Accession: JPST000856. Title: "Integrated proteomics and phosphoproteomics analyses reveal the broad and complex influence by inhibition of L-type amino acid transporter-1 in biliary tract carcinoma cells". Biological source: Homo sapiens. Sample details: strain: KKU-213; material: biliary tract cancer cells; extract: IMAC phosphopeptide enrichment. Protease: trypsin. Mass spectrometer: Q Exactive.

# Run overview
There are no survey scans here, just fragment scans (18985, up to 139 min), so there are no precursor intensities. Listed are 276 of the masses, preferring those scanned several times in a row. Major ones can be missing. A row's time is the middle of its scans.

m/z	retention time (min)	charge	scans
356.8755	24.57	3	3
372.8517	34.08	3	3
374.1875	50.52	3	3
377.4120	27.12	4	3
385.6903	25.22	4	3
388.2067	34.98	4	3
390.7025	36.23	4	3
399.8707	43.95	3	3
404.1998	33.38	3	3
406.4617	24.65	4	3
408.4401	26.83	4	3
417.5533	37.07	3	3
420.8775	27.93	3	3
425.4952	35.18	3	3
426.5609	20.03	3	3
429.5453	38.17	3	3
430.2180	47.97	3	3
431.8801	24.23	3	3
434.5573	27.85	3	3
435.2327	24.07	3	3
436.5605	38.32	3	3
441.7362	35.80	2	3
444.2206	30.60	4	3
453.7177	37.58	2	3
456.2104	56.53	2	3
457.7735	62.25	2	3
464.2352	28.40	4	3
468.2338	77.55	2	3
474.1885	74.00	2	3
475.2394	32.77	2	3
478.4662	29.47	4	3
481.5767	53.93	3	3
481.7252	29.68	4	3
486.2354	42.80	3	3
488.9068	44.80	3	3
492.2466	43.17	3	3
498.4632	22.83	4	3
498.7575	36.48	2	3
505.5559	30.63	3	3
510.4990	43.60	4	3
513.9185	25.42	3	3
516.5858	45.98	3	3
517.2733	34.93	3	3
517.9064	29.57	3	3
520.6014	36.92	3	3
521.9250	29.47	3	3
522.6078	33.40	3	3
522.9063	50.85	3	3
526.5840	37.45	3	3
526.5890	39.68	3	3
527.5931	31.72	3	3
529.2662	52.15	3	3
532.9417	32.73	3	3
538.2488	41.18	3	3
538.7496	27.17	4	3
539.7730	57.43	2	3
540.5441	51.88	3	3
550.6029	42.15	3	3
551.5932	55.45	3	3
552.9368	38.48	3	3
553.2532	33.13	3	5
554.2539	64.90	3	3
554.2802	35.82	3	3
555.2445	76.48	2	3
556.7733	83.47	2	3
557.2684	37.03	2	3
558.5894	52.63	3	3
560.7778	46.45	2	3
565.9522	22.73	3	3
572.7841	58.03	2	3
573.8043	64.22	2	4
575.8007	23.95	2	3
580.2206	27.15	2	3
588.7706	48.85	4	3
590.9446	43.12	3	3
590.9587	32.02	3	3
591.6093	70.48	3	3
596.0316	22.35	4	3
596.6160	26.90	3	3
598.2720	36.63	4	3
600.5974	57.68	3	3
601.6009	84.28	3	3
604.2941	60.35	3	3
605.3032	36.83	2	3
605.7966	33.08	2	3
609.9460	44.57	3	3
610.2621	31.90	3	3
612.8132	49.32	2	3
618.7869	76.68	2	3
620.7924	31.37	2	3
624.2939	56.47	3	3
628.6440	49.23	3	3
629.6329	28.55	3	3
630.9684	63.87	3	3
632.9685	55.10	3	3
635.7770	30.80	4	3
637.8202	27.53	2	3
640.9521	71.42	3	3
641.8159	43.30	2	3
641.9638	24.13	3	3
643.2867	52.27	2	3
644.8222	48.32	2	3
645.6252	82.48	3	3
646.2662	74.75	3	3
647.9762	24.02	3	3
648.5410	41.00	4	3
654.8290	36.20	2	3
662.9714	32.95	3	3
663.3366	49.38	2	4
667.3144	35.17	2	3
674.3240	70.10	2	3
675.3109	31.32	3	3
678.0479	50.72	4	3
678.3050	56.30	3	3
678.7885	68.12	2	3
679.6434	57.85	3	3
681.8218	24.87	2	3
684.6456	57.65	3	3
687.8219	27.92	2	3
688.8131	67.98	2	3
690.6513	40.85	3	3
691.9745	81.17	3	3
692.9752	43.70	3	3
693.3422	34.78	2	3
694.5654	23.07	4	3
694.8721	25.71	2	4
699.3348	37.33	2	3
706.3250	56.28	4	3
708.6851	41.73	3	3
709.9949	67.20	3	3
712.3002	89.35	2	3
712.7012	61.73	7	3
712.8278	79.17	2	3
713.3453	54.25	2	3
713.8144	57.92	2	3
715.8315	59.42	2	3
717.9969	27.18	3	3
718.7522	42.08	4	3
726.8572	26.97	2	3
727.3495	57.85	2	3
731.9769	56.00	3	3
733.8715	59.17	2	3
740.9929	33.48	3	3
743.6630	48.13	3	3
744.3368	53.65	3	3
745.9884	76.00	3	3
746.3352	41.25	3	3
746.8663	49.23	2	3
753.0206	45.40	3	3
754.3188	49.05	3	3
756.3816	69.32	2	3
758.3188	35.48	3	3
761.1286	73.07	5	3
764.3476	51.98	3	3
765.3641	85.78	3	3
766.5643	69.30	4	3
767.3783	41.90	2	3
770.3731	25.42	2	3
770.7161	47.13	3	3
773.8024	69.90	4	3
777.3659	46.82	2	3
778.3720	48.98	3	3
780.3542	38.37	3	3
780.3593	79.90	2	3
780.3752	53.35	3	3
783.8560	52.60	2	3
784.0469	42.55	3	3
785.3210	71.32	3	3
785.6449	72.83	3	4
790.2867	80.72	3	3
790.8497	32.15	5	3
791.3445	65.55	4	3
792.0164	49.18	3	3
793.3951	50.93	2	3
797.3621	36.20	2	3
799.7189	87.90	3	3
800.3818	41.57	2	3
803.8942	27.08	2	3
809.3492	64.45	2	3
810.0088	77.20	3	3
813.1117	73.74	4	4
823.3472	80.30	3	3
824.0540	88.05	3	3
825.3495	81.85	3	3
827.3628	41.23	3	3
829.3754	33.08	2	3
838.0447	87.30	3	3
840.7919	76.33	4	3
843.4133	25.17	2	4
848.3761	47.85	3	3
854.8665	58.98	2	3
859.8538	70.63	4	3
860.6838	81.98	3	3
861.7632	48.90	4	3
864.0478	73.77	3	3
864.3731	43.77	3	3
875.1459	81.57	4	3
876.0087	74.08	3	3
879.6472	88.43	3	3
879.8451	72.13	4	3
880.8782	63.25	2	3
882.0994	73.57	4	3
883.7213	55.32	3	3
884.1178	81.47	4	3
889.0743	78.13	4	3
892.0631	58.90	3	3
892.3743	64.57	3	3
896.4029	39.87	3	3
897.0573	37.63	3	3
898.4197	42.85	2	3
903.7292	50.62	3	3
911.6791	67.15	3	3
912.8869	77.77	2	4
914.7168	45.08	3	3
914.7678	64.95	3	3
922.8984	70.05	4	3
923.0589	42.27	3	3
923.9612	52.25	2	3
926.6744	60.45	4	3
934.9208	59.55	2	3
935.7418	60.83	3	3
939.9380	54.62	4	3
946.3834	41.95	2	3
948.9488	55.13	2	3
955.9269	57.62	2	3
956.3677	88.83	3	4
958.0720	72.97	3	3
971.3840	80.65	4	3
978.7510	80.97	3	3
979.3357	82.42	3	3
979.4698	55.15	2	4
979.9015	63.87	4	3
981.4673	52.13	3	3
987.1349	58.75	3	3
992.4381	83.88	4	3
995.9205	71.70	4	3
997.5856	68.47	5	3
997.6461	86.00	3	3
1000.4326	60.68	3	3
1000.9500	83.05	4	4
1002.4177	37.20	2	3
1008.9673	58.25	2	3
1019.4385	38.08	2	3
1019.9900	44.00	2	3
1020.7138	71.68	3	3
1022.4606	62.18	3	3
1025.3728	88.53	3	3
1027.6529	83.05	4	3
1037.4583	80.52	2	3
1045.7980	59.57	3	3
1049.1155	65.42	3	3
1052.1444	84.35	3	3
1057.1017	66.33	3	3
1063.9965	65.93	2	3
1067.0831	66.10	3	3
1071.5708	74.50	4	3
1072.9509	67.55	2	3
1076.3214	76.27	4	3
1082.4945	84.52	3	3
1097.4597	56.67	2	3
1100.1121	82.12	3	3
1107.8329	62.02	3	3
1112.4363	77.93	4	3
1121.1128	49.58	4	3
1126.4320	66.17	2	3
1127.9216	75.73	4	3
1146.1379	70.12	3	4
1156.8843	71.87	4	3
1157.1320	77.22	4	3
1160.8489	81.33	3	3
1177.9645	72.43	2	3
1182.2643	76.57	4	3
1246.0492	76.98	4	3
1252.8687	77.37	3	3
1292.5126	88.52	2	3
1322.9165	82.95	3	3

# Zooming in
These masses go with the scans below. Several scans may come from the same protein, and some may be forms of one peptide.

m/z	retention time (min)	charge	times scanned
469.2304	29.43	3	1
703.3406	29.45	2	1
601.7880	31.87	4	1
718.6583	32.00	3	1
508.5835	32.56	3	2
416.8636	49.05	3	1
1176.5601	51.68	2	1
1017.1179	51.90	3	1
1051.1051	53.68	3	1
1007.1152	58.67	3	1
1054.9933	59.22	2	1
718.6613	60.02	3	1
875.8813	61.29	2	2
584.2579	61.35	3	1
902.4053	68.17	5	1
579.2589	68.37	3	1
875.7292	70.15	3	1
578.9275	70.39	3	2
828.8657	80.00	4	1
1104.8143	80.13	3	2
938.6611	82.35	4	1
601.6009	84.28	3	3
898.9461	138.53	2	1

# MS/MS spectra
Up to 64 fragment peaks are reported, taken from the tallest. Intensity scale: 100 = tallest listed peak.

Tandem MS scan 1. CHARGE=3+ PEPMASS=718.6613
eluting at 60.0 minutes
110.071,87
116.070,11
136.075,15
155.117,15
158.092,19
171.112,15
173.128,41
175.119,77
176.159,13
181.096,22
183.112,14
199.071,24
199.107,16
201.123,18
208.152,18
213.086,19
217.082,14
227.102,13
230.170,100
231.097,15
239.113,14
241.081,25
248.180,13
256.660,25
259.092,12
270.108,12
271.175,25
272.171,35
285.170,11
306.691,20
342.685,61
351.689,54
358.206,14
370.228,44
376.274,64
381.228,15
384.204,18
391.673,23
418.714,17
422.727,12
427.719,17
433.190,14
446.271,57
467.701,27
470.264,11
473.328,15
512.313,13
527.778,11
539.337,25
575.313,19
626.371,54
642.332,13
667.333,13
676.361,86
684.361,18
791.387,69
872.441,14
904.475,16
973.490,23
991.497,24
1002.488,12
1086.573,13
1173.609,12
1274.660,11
Possible identities:
#1 (tmt)-RGS(ph)GDTSIS(ph)IDTEASIR 95%
Fragment assignments: y1-NH3 = 158.092; y1 = 175.119; intact tag = 230.170; b3-H3PO4^2 = 256.660; y2-NH3 = 271.175; b4-H3PO4^2 = 285.170; b5-H3PO4^2 = 342.685; y3-NH3 = 358.206; b5^2 = 391.673; b6-H2O^2 = 433.190; y4 = 446.271; b3-H3PO4 = 512.313; y5 = 575.313; y6 = 676.361; b5-H3PO4 = 684.361; y7 = 791.387; b7-H3PO4 = 872.441; y8 = 904.475; y9-H3PO4 = 973.490; y10-H3PO4 = 1086.573; y11-H3PO4 = 1173.609; y12-H3PO4 = 1274.660

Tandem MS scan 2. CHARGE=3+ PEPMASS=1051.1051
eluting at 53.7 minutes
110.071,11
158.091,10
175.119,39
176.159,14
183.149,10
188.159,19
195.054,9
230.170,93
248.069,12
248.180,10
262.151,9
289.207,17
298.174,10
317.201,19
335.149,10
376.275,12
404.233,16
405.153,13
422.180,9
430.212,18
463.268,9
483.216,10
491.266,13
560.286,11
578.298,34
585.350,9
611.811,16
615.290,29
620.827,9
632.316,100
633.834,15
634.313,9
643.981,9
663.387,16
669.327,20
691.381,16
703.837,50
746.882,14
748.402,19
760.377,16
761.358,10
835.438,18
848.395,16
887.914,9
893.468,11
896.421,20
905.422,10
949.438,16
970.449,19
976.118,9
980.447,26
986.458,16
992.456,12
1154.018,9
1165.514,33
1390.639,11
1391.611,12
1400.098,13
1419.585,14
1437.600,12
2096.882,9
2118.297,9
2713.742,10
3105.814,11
Possible identities:
#1 (tmt)-SSSSLGSGSSRDS(ph)ISS(ph)DSETSEPLSC(cam)R 65%
#2 (tmt)-SSSSLGSGSSRDS(ph)IS(ph)SDSETSEPLSC(cam)R 30%
Fragment assignments for the leading candidate: y1-NH3 = 158.091; y1 = 175.119; intact tag = 230.170; internal SC(cam) = 248.069; a1 = 289.207; internal PLS = 298.174; b1 = 317.201; y2 = 335.149; b2 = 404.233; y3-NH3 = 405.153; y3 = 422.180; a3 = 463.268; b3 = 491.266; b4-H2O = 560.286; b4 = 578.298; b11^2 = 611.811; y5-NH3 = 615.290; y5 = 632.316; a5 = 663.387; b12^2 = 669.327; b5 = 691.381; b13-H3PO4^2 = 703.837; b6 = 748.402; b14-H3PO4^2 = 760.377; y6 = 761.358; b7 = 835.438; y7 = 848.395; y8 = 949.438; y10 = 1165.514

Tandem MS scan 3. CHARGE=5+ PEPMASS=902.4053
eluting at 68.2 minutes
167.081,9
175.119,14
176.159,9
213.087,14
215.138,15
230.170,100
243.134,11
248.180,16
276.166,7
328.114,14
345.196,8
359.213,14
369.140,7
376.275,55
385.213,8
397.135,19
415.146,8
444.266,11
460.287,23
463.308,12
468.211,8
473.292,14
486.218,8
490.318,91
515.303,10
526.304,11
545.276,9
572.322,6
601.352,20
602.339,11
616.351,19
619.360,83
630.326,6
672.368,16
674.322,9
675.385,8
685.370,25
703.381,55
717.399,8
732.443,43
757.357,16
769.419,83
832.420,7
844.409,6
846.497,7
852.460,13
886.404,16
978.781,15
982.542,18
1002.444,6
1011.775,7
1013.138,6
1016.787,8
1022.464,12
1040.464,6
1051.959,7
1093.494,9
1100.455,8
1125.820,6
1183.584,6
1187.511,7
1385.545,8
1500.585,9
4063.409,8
Possible identities: no reliable match

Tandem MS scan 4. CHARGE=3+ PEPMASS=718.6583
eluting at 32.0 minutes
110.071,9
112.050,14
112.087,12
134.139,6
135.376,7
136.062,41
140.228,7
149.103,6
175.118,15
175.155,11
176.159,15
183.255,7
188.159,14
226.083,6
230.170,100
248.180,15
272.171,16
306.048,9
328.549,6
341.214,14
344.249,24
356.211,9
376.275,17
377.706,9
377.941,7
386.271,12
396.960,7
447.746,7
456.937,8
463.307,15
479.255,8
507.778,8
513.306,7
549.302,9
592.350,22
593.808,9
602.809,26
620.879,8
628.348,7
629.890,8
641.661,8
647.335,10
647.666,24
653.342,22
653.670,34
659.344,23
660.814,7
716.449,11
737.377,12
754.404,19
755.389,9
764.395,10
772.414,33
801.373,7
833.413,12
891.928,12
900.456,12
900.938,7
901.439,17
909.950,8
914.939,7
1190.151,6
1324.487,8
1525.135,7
Possible identities:
#1 (tmt)-RS(ph)PSDAGRSS(ph)GDESK(tmt) 30%
#2 (tmt)-RSPSDAGRS(ph)S(ph)GDESK(tmt) 30%
#3 (tmt)-RS(ph)PSDAGRS(ph)SGDESK(tmt) 20%
#4 (tmt)-RSPS(ph)DAGRSS(ph)GDESK(tmt) 10%
Fragment assignments for the leading candidate: imm(R-NH3) = 112.087; intact tag = 230.170; y1 = 376.275; b5-H3PO4^2 = 377.706; b1 = 386.271; y2 = 463.307; y3 = 592.350; y10-H3PO4^2 = 602.809; b5-H3PO4 = 754.404; y5 = 764.395; y6-H3PO4 = 833.413

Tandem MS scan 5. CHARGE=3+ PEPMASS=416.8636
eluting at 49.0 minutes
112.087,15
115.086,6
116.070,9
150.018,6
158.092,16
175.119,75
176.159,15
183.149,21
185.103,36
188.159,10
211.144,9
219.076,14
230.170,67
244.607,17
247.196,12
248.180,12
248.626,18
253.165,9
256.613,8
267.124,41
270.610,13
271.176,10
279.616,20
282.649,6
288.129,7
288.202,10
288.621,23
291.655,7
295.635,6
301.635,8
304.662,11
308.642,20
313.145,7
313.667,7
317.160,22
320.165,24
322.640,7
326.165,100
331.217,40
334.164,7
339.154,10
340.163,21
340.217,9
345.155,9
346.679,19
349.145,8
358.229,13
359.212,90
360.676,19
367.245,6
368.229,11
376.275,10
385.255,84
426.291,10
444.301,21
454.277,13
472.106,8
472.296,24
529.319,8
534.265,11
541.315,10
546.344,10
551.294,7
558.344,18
Possible identities: no confident match

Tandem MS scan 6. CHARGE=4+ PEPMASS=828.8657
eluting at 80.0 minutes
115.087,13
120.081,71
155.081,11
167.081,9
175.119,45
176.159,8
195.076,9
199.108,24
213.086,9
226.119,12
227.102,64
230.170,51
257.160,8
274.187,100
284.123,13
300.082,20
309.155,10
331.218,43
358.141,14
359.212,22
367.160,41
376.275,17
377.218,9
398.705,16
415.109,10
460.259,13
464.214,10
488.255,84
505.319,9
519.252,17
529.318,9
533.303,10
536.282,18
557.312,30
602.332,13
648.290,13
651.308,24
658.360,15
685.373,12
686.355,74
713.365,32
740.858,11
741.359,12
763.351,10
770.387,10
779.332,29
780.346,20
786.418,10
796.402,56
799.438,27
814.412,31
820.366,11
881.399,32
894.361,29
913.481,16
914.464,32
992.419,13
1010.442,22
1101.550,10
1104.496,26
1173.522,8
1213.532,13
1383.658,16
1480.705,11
Possible identities:
#1 (tmt)-EEPQTVPEMPGET(ph)PPLS(ph)PIDMESQER 98%
Fragment assignments: y1 = 175.119; intact tag = 230.170; internal PGE = 284.123; a1 = 331.218; internal PEM = 358.141; b1 = 359.212; a2 = 460.259; b2 = 488.255; y4 = 519.252; a3 = 557.312; y5 = 648.290; a4 = 685.373; b4 = 713.365; y13-H3PO4^2 = 740.858; y13-H3PO4^2 iso1 = 741.359; y6 = 779.332; a5 = 786.418; b5-H2O = 796.402; b5 = 814.412; y7 = 894.361; b6 = 913.481; y9 = 1104.496; y10-H3PO4 = 1173.522; y12-H3PO4 = 1383.658; y13-H3PO4 = 1480.705

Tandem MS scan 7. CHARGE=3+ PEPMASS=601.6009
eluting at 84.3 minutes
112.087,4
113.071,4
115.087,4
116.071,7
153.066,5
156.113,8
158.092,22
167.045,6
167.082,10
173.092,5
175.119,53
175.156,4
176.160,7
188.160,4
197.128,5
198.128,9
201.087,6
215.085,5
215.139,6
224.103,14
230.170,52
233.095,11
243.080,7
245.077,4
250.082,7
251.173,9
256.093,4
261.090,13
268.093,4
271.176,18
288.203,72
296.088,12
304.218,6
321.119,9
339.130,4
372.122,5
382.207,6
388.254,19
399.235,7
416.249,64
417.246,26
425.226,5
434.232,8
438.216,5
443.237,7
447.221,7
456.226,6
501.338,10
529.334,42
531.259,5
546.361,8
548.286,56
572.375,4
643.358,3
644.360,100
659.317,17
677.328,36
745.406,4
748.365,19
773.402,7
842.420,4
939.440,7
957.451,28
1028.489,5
Possible identities:
#1 (tmt)-WLDES(ph)DAEMELR 99%
Fragment assignments: imm(R-NH3) = 112.087; y1-NH3 = 158.092; internal AE-CO = 173.092; y1 = 175.119; internal AE = 201.087; intact tag = 230.170; internal EM-CO = 233.095; internal EM-H2O = 243.080; internal DE = 245.077; internal EM = 261.090; y2-NH3 = 271.176; y2 = 288.203; a1 = 388.254; y3-H2O = 399.235; b1 = 416.249; y3 = 417.246; a2 = 501.338; b2 = 529.334; y4-NH3 = 531.259; y4 = 548.286; b3 = 644.360; y5-H2O = 659.317; y5 = 677.328; a4 = 745.406; y6 = 748.365; b4 = 773.402; b5-H3PO4 = 842.420; b6-H3PO4 = 957.451; b7-H3PO4 = 1028.489

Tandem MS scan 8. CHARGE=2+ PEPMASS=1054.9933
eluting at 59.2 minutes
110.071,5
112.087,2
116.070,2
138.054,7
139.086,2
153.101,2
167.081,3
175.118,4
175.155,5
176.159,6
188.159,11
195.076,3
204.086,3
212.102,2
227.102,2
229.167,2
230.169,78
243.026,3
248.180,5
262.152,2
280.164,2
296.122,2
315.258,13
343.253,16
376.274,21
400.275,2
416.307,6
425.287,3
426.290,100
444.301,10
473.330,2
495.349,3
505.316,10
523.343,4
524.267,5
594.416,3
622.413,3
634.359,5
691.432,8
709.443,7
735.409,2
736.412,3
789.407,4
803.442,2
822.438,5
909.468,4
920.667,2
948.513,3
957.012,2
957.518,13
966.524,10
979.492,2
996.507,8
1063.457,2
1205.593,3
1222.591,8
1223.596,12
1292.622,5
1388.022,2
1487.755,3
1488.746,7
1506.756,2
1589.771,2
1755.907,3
Possible identities:
#1 (tmt)-LT(ph)PVS(ph)PESSSTEEK(tmt) 99%
Fragment assignments: internal PE = 227.102; intact tag = 230.169; a1 = 315.258; b1 = 343.253; y1 = 376.274; b2-H3PO4 = 426.290; y2 = 505.316; b3-H3PO4 = 523.343; b2 = 524.267; b4-H3PO4 = 622.413; y3 = 634.359; y4 = 735.409; b5-H3PO4 = 789.407; y5 = 822.438; y6 = 909.468; y7 = 996.507; y9 = 1222.591

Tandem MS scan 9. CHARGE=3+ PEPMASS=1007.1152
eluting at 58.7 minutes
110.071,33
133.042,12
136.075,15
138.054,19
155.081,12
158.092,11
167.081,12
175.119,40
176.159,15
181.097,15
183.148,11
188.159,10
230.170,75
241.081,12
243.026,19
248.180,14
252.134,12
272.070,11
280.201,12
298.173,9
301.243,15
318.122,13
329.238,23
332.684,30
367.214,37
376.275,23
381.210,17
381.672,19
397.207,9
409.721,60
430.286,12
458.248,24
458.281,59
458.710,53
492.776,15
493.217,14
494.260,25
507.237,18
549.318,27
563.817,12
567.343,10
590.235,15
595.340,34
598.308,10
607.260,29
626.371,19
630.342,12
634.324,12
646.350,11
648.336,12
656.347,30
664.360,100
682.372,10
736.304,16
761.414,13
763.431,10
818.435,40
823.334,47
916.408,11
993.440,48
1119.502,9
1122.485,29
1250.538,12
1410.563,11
Possible identities:
#1 (tmt)-VEHS(ph)PGPPLADAEC(cam)QEGLSENSAC(cam)R 90%
Fragment assignments: imm(H) = 110.071; imm(C(cam)) = 133.042; internal PG = 155.081; y1-NH3 = 158.092; y1 = 175.119; intact tag = 230.170; internal PGP = 252.134; b3^2 = 298.173; a1 = 301.243; y2-NH3 = 318.122; b1 = 329.238; b4-H3PO4^2 = 332.684; b5-H3PO4^2 = 381.210; b4^2 = 381.672; internal PLAD = 397.207; b6-H3PO4^2 = 409.721; a2 = 430.286; b7-H3PO4^2 = 458.248; b2 = 458.281; b6^2 = 458.710; y4 = 493.217; internal PPLAD = 494.260; b7^2 = 507.237; a3 = 567.343; y5-NH3 = 590.235; b3 = 595.340; y5 = 607.260; b11-H3PO4^2 = 656.347; b4-H3PO4 = 664.360; y6 = 736.304; b5-H3PO4 = 761.414; b6-H3PO4 = 818.435; y7 = 823.334; b6 = 916.408; y9 = 993.440; y10 = 1122.485; y11 = 1250.538; y12 = 1410.563

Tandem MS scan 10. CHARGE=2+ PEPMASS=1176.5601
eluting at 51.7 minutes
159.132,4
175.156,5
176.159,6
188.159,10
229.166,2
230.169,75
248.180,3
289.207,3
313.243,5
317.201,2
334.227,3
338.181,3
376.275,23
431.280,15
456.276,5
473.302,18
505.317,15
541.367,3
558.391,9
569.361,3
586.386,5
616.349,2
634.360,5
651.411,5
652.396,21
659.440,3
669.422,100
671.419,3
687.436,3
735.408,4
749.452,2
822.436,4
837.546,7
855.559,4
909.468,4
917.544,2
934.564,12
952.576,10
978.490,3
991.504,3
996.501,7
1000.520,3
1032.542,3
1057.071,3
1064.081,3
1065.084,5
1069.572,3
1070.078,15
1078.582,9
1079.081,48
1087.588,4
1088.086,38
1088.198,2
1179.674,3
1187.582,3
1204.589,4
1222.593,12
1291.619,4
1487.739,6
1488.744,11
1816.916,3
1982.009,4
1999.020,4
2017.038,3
Relative to scan 8, the neutral mass is about 243.13 Da heavier. The peaks in common include scan 8's y1, y2, y3, y4, y5, y6, y7 and y9. Shifted by that mass: scan 8's b1 to 586.386 (b3 here).
Possible identities:
#1 (tmt)-SRLT(ph)PVS(ph)PESSSTEEK(tmt) 98%
Fragment assignments: intact tag = 230.169; a1 = 289.207; b1 = 317.201; y1 = 376.275; b2-NH3 = 456.276; b2 = 473.302; y2 = 505.317; a3 = 558.391; b3-NH3 = 569.361; b3 = 586.386; y3-H2O = 616.349; y3 = 634.360; b4-H3PO4 = 669.422; y4 = 735.408; y5 = 822.436; y6 = 909.468; y7-H2O = 978.490; y7 = 996.501; b7-H3PO4 = 1032.542; y9-H2O = 1204.589; y9 = 1222.593; y10-H3PO4 = 1291.619; y12-H3PO4 = 1487.739

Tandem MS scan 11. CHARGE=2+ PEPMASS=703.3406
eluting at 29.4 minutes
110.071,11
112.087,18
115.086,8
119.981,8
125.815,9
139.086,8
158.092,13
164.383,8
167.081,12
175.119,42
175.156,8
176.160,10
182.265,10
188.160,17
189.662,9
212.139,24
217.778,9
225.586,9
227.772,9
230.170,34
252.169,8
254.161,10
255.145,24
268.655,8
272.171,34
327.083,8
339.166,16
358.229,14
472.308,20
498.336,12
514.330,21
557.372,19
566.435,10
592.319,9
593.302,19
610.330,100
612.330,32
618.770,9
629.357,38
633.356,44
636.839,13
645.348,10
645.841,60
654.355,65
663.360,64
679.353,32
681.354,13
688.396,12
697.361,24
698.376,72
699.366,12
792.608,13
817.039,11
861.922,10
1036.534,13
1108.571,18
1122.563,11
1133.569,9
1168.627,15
Possible identities:
#1 (tmt)-GARDS(ph)PPGSPR 98%
Fragment assignments: imm(R-NH3) = 112.087; y1-NH3 = 158.092; y1 = 175.119; intact tag = 230.170; y2-H2O = 254.161; y2-NH3 = 255.145; y2 = 272.171; internal PPGS = 339.166; b2 = 358.229; b3 = 514.330; y6-H2O = 592.319; y6-NH3 = 593.302; y6 = 610.330; b4-NH3 = 612.330; b4 = 629.357; p-H3PO4^2 = 654.355; y7-H3PO4 = 679.353; b5-H3PO4 = 698.376; b9-H3PO4 = 1036.534

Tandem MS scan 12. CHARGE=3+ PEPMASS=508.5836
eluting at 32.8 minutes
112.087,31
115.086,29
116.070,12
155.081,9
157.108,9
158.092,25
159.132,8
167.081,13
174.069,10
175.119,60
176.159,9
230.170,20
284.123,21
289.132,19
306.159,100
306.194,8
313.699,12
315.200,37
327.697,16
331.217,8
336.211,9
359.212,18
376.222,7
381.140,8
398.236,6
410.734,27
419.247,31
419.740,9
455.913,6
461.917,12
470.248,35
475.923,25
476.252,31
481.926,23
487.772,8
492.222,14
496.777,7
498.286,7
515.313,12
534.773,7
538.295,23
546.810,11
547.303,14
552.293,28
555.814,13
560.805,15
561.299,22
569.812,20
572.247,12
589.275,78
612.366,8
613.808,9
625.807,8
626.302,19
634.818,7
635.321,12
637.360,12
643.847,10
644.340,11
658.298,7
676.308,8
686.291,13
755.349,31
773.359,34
Possible identities:
#1 (tmt)-ERRPS(ph)PGEMR 99%
Fragment assignments: imm(R-NH3) = 112.087; internal PG = 155.081; y1-H2O = 157.108; y1-NH3 = 158.092; y1 = 175.119; intact tag = 230.170; internal PGE = 284.123; y2-NH3 = 289.132; y2 = 306.159; b3-NH3^2 = 327.697; a1 = 331.217; b3^2 = 336.211; b1 = 359.212; b4-NH3^2 = 376.222; b5-H3PO4^2 = 419.247; p-H3PO4^3 = 475.923; y4 = 492.222; b2-NH3 = 498.286; b2 = 515.313; b8-H3PO4^2 = 560.805; y5-NH3 = 572.247; y5 = 589.275; y6-H3PO4 = 658.298; y7-H3PO4 = 755.349

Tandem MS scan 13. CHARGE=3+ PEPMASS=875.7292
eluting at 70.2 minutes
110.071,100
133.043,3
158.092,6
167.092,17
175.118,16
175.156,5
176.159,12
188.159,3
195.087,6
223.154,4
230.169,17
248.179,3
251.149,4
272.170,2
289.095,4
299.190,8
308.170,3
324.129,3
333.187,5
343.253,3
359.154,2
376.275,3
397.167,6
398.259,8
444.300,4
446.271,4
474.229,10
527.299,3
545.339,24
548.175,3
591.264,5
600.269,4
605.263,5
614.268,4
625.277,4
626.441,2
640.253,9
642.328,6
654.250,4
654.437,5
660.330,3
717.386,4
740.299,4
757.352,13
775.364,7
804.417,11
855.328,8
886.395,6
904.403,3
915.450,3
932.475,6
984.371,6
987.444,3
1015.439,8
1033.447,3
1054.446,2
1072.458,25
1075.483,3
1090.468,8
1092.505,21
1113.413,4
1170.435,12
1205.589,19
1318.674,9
Possible identities:
#1 (tmt)-S(ph)VEDDEEGHLIC(cam)QSGDVLSAR 99%
Fragment assignments: imm(H) = 110.071; imm(C(cam)) = 133.043; y1-NH3 = 158.092; internal GH-CO = 167.092; y1 = 175.118; internal GH = 195.087; internal HL-CO = 223.154; intact tag = 230.169; internal HL = 251.149; internal C(cam)Q = 289.095; internal GHL = 308.170; internal EGH = 324.129; y3 = 333.187; internal SGDV = 359.154; b1 = 397.167; b2-H3PO4 = 398.259; y4 = 446.271; b3-H3PO4 = 527.299; y5 = 545.339; b9-H3PO4^2 = 605.263; b3 = 625.277; b4-H3PO4 = 642.328; b9^2 = 654.250; y7 = 717.386; b4 = 740.299; b5-H3PO4 = 757.352; y8 = 804.417; b5 = 855.328; b6-H3PO4 = 886.395; y9-NH3 = 915.450; y9 = 932.475; b6 = 984.371; b7-H3PO4 = 1015.439; b8-H3PO4 = 1072.458; y10-NH3 = 1075.483; y10 = 1092.505; b7 = 1113.413; b8 = 1170.435; y11 = 1205.589; y12 = 1318.674

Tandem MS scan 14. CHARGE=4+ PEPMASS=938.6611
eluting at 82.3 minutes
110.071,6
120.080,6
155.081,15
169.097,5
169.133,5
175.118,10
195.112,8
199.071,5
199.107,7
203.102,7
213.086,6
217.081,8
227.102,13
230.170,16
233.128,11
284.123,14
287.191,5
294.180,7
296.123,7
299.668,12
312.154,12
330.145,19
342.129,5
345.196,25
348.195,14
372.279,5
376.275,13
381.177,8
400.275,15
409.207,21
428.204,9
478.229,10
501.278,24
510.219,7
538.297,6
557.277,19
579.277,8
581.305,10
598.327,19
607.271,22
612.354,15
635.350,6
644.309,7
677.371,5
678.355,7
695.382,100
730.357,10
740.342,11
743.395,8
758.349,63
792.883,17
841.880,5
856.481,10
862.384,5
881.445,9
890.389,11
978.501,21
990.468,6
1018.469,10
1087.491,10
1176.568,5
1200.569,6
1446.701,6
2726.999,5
Possible identities:
#1 (tmt)-DPDSNPYSLLDTS(ph)EPEPPVDS(ph)EPGEPPPASAR 40%
#2 (tmt)-DPDSNPYS(ph)LLDTSEPEPPVDS(ph)EPGEPPPASAR 25%
#3 (tmt)-DPDSNPYSLLDT(ph)SEPEPPVDS(ph)EPGEPPPASAR 20%
Fragment assignments for the leading candidate: internal PG = 155.081; internal PA = 169.097; y1 = 175.118; internal PP = 195.112; internal DT-H2O = 199.071; internal EP-CO = 199.107; internal PD = 213.086; internal DT = 217.081; internal EP = 227.102; intact tag = 230.170; internal EPG = 284.123; internal PPV = 294.180; y6^2 = 299.668; internal PVD = 312.154; b1 = 345.196; y7^2 = 348.195; internal PGEP = 381.177; internal PPVD = 409.207; internal PGEPP = 478.229; y5 = 501.278; b3 = 557.277; y6-NH3 = 581.305; y6 = 598.327; b4 = 644.309; y7-H2O = 677.371; y7-NH3 = 678.355; y7 = 695.382; a5 = 730.357; b5-H2O = 740.342; b5 = 758.349; y16-H3PO4^2 = 792.883; y16^2 = 841.880; y9 = 881.445; y10 = 978.501; a7 = 990.468; b7 = 1018.469; b8-H2O = 1087.491; y12-H3PO4 = 1176.568; b9-H2O = 1200.569; b11 = 1446.701

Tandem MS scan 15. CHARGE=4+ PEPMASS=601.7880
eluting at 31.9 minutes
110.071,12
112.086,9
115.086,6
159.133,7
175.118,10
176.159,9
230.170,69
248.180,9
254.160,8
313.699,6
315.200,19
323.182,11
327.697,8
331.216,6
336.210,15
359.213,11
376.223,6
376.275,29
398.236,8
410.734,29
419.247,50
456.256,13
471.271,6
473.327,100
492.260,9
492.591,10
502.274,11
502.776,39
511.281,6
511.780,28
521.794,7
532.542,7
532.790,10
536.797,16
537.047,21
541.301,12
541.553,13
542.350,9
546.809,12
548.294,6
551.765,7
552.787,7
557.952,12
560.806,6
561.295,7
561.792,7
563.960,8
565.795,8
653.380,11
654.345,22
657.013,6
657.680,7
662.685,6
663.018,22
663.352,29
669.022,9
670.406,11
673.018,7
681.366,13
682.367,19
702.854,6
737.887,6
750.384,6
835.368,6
Possible identities:
#1 (tmt)-ERRPS(ph)PGEM(ox)RDQS(ph)PK(tmt) 99%
Fragment assignments: imm(R-NH3) = 112.086; intact tag = 230.170; b3-NH3^2 = 327.697; a1 = 331.216; b3^2 = 336.210; b1 = 359.213; b4-NH3^2 = 376.223; y1 = 376.275; b5-H3PO4^2 = 419.247; y6-H3PO4^2 = 471.271; y2 = 473.327; y3-H3PO4 = 542.350; b8-H3PO4^2 = 560.806; y4-H3PO4 = 670.406; y4-H2O = 750.384

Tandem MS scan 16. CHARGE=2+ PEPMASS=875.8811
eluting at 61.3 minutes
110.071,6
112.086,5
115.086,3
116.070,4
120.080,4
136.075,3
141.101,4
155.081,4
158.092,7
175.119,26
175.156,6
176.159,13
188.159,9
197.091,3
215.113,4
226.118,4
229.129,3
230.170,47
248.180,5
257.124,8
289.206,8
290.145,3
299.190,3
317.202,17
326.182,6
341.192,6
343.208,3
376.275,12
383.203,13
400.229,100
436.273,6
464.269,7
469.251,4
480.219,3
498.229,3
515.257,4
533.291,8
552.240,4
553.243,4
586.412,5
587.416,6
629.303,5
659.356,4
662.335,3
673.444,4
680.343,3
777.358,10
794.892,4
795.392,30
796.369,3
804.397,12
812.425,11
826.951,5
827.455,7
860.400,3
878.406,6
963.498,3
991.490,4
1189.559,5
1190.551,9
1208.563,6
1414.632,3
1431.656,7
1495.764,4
Possible identities:
#1 (tmt)-SFS(ph)EDTLM(ox)DGPAR 60%
#2 (tmt)-SFSEDT(ph)LM(ox)DGPAR 35%
Fragment assignments for the leading candidate: imm(R-NH3) = 112.086; imm(F) = 120.080; internal GP = 155.081; y1-NH3 = 158.092; y1 = 175.119; internal GPA = 226.118; y2-NH3 = 229.129; intact tag = 230.170; a1 = 289.206; b1 = 317.202; y3-NH3 = 326.182; y3 = 343.208; y4-NH3 = 383.203; y4 = 400.229; a2 = 436.273; b2 = 464.269; y5-NH3 = 498.229; y5 = 515.257; b3-H3PO4 = 533.291; y10-NH3^2 = 552.240; b4-H3PO4 = 662.335; b5-H3PO4 = 777.358; y8-CH4SO = 812.425; b6-H3PO4 = 878.406; b7-H3PO4 = 991.490

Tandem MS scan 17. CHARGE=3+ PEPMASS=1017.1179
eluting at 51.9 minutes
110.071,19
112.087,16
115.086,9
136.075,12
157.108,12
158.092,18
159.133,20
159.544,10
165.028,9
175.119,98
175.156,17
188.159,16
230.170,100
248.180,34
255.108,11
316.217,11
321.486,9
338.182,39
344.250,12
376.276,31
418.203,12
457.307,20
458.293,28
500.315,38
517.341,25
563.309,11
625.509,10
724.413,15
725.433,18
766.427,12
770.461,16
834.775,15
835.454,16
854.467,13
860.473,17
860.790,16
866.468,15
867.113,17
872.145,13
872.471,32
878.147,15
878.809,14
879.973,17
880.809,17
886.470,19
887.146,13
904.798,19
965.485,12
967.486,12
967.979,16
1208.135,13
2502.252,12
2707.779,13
Possible identities: unknown

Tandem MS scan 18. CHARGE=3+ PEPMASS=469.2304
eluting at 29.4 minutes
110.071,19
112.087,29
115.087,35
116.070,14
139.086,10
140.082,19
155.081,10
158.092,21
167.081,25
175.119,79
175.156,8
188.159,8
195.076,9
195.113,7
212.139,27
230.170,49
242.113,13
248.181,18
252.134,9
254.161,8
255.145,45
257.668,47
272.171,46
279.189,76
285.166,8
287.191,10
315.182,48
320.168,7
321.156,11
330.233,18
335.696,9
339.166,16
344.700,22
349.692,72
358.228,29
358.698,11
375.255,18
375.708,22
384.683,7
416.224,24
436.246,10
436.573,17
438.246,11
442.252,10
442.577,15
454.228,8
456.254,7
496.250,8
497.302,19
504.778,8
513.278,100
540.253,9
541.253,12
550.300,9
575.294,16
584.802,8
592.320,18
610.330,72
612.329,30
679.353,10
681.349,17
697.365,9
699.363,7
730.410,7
Same neutral mass as scan 11, in a different charge state and at about the same time. The peaks in common include that scan's b2, y1, y2 and y6.
Possible identities:
#1 (tmt)-GARDS(ph)PPGSPR 99%
Fragment assignments: imm(R-NH3) = 112.087; internal PG = 155.081; y1-NH3 = 158.092; y1 = 175.119; internal PP = 195.113; intact tag = 230.170; internal PGS = 242.113; internal PPG = 252.134; y2-H2O = 254.161; y2-NH3 = 255.145; b3^2 = 257.668; y2 = 272.171; b1 = 287.191; b4^2 = 315.182; a2 = 330.233; internal PPGS = 339.166; b5-H3PO4^2 = 349.692; b2 = 358.228; y4 = 416.224; p-H3PO4^3 = 436.573; y5-NH3 = 496.250; b3-NH3 = 497.302; y5 = 513.278; y6-H2O = 592.320; y6 = 610.330; b4-NH3 = 612.329; y7-H3PO4 = 679.353

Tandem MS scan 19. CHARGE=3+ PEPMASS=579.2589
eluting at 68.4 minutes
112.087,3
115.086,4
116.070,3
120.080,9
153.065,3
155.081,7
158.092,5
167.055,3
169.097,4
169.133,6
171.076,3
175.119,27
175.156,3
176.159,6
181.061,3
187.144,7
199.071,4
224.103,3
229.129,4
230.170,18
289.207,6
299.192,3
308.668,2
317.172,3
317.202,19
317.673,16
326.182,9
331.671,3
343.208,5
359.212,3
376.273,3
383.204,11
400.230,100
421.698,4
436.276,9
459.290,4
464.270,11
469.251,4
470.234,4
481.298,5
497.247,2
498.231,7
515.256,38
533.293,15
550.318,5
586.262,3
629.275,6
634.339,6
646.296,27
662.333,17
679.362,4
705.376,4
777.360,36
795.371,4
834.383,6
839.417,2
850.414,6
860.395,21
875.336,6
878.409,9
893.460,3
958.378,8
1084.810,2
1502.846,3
Possible identities:
#1 (tmt)-SFS(ph)EDTLMDGPAR with an M+1 precursor 99%
Fragment assignments: imm(R-NH3) = 112.087; imm(F) = 120.080; internal GP = 155.081; y1-NH3 = 158.092; internal PA = 169.097; y1 = 175.119; y2-NH3 = 229.129; intact tag = 230.170; a1 = 289.207; b1 = 317.202; y3-NH3 = 326.182; y3 = 343.208; y4-NH3 = 383.204; y4 = 400.230; a2 = 436.276; b2 = 464.270; y5-H2O = 497.247; y5-NH3 = 498.231; y5 = 515.256; b3-H3PO4 = 533.293; y6-NH3 = 629.275; y6 = 646.296; b4-H3PO4 = 662.333; b5-H3PO4 = 777.360; b5 = 875.336; b6-H3PO4 = 878.409; b6-H2O = 958.378

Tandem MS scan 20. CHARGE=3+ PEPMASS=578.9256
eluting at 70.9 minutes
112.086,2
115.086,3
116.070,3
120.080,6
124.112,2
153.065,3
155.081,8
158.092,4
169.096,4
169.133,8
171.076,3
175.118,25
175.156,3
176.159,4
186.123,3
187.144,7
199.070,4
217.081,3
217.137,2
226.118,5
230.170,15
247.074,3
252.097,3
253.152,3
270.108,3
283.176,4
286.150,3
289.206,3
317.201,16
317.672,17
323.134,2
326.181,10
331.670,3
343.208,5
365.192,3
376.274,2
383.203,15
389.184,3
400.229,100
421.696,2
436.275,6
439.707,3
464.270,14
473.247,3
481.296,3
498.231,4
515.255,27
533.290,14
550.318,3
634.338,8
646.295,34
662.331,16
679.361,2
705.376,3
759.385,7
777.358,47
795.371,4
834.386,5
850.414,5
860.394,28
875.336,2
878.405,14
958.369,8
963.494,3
Possible identities:
#1 (tmt)-SFS(ph)EDTLMDGPAR 99%
Fragment assignments: imm(R-NH3) = 112.086; imm(F) = 120.080; internal GP = 155.081; y1-NH3 = 158.092; internal PA = 169.096; y1 = 175.118; internal DT-H2O = 199.070; internal DT = 217.081; internal GPA = 226.118; intact tag = 230.170; internal MD = 247.074; internal DGP = 270.108; a1 = 289.206; b1 = 317.201; y3-NH3 = 326.181; y3 = 343.208; y4-NH3 = 383.203; y4 = 400.229; a2 = 436.275; b2 = 464.270; y5-NH3 = 498.231; y5 = 515.255; b3-H3PO4 = 533.290; y6 = 646.295; b4-H3PO4 = 662.331; y7 = 759.385; b5-H3PO4 = 777.358; b5 = 875.336; b6-H3PO4 = 878.405; b6-H2O = 958.369

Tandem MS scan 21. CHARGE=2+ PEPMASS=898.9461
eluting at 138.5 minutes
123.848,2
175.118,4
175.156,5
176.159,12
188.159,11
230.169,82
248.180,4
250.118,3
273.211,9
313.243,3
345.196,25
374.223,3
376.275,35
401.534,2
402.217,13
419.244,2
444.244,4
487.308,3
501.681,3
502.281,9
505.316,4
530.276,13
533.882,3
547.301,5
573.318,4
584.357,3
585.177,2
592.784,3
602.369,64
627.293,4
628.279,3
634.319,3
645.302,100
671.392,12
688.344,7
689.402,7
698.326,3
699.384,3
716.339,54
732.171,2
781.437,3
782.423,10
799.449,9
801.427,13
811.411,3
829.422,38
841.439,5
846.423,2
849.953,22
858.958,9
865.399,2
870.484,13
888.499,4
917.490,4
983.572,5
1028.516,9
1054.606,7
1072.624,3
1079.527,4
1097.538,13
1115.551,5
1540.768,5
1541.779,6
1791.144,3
Possible identities:
#1 (tmt)-DGQDAIAQS(ph)PEK(tmt) 99%
Fragment assignments: intact tag = 230.169; b1 = 345.196; a2 = 374.223; y1 = 376.275; b2 = 402.217; y2-H2O = 487.308; a3 = 502.281; y2 = 505.316; b3 = 530.276; y3-H2O = 584.357; y3 = 602.369; b4-H2O = 627.293; b4-NH3 = 628.279; b4 = 645.302; y4-H3PO4 = 671.392; a5 = 688.344; b5 = 716.339; y5-H3PO4 = 799.449; a6 = 801.427; b6-H2O = 811.411; b6 = 829.422; p-H3PO4^2 = 849.953; y6-H3PO4 = 870.484; y7-H3PO4 = 983.572; b8 = 1028.516; y8-H3PO4 = 1054.606; b9-H3PO4 = 1097.538

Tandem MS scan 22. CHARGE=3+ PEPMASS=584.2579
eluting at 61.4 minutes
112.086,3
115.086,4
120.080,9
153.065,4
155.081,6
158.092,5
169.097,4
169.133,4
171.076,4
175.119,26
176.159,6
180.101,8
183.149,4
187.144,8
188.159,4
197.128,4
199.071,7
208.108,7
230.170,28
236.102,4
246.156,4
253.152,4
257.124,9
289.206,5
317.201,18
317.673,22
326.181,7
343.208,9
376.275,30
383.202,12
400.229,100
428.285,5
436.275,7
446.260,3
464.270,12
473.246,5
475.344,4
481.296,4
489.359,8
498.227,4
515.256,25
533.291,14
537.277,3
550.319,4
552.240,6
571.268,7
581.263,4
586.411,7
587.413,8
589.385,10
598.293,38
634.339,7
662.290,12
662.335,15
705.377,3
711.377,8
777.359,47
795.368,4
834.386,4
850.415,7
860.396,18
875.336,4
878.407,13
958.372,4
Compared with scan 20, the neutral mass is about 16.00 Da heavier. Shared peaks include scan 20's b1, b2, b5, y1, y3, y4 and y5. Moved by the same mass: that scan's y6 to 662.290.
Possible identities:
#1 (tmt)-SFS(ph)EDTLM(ox)DGPAR 98%
Fragment assignments: imm(R-NH3) = 112.086; imm(F) = 120.080; internal GP = 155.081; y1-NH3 = 158.092; internal PA = 169.097; y1 = 175.119; intact tag = 230.170; y2 = 246.156; a1 = 289.206; b1 = 317.201; y3-NH3 = 326.181; y3 = 343.208; y4-NH3 = 383.202; y4 = 400.229; a2 = 436.275; b2-H2O = 446.260; b2 = 464.270; y5-NH3 = 498.227; y5 = 515.256; b3-H3PO4 = 533.291; y10-NH3^2 = 552.240; y6-CH4SO = 598.293; y6 = 662.290; b4-H3PO4 = 662.335; y7-CH4SO = 711.377; b5-H3PO4 = 777.359; b5 = 875.336; b6-H3PO4 = 878.407; b6-H2O = 958.372

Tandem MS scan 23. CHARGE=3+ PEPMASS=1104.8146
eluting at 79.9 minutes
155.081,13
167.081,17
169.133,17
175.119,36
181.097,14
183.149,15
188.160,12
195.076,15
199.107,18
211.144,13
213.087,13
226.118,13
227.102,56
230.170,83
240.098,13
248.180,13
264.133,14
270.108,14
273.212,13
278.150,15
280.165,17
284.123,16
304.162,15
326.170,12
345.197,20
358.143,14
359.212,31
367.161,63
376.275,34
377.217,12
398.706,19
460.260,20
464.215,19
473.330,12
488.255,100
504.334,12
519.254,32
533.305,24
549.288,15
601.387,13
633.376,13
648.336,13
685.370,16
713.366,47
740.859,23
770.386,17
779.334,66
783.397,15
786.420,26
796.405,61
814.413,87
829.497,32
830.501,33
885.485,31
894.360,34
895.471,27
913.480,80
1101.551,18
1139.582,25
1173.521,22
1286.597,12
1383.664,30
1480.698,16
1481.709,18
The same neutral mass as scan 6, at another charge and at about the same time. Recurring here: that scan's b2, b4, b5, b6, y1, y4, y6 and y7.
Possible identities:
#1 (tmt)-EEPQTVPEMPGET(ph)PPLS(ph)PIDMESQER 99%
Fragment assignments: internal PG = 155.081; y1 = 175.119; internal PL-CO = 183.149; internal EP-CO = 199.107; internal PL = 211.144; internal PQ = 226.118; internal EP = 227.102; intact tag = 230.170; internal PGE = 284.123; y2 = 304.162; internal VPE = 326.170; internal PEM = 358.143; b1 = 359.212; a2 = 460.260; b2 = 488.255; y4 = 519.254; a4 = 685.370; b4 = 713.366; y13-H3PO4^2 = 740.859; y6 = 779.334; a5 = 786.420; b5-H2O = 796.405; b5 = 814.413; a6 = 885.485; y7 = 894.360; b6-H2O = 895.471; b6 = 913.480; b8 = 1139.582; y10-H3PO4 = 1173.521; y11-H3PO4 = 1286.597; y12-H3PO4 = 1383.664; y13-H3PO4 = 1480.698; y13-H3PO4 iso1 = 1481.709

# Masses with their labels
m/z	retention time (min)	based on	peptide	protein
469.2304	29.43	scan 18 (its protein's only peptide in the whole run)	(tmt)-GARDS(ph)PPGSPR	GPR153 (rests on one peptide)
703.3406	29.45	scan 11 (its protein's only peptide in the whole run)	(tmt)-GARDS(ph)PPGSPR	GPR153 (rests on one peptide)
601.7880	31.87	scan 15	(tmt)-ERRPS(ph)PGEM(ox)RDQS(ph)PK(tmt)	PPP1R18
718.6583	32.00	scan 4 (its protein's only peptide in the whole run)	(tmt)-RS(ph)PSDAGRSS(ph)GDESK(tmt) (site uncertain)	NAV2 (rests on one peptide)
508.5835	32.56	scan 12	(tmt)-ERRPS(ph)PGEMR	PPP1R18
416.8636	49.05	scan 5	not assigned	-
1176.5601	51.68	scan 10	(tmt)-SRLT(ph)PVS(ph)PESSSTEEK(tmt)	SQSTM1
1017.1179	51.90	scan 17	not assigned	-
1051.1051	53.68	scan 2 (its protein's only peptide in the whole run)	(tmt)-SSSSLGSGSSRDS(ph)ISS(ph)DSETSEPLSC(cam)R (site uncertain)	KDM4A (rests on one peptide)
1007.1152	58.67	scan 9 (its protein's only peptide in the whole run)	(tmt)-VEHS(ph)PGPPLADAEC(cam)QEGLSENSAC(cam)R	GON4L (rests on one peptide)
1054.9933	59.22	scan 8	(tmt)-LT(ph)PVS(ph)PESSSTEEK(tmt)	SQSTM1
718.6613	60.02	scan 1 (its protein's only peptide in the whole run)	(tmt)-RGS(ph)GDTSIS(ph)IDTEASIR	LRRFIP1 (rests on one peptide)
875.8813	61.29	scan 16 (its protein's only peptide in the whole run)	(tmt)-SFS(ph)EDTLM(ox)DGPAR (site uncertain)	SH2D3A (rests on one peptide)
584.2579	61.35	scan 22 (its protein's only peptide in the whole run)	(tmt)-SFS(ph)EDTLM(ox)DGPAR	SH2D3A (rests on one peptide)
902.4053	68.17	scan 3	not assigned	-
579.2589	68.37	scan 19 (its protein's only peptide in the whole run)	(tmt)-SFS(ph)EDTLMDGPAR with an M+1 precursor	SH2D3A (rests on one peptide)
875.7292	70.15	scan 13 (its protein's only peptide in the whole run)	(tmt)-S(ph)VEDDEEGHLIC(cam)QSGDVLSAR	CLK1 (rests on one peptide)
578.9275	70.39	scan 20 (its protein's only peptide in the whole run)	(tmt)-SFS(ph)EDTLMDGPAR	SH2D3A (rests on one peptide)
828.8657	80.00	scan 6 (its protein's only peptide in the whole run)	(tmt)-EEPQTVPEMPGET(ph)PPLS(ph)PIDMESQER	JUN (rests on one peptide)
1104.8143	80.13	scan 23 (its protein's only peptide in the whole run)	(tmt)-EEPQTVPEMPGET(ph)PPLS(ph)PIDMESQER	JUN (rests on one peptide)
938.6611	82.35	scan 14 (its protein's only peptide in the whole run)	(tmt)-DPDSNPYSLLDTS(ph)EPEPPVDS(ph)EPGEPPPASAR (site uncertain)	FXR2 (rests on one peptide)
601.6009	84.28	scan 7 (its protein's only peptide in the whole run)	(tmt)-WLDES(ph)DAEMELR	HACD3 (rests on one peptide)
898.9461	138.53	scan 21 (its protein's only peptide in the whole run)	(tmt)-DGQDAIAQS(ph)PEK(tmt)	SLTM (rests on one peptide)

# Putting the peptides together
- Scans 8 and 10: 2 peptides of Sequestosome-1 (SQSTM1, Q13501). These scans cover residues 266-281 of its 440 residues.
- Scans 12 and 15: 2 peptides of Phostensin (PPP1R18, Q6NYC8). These scans cover residues 121-135 of its 613 residues.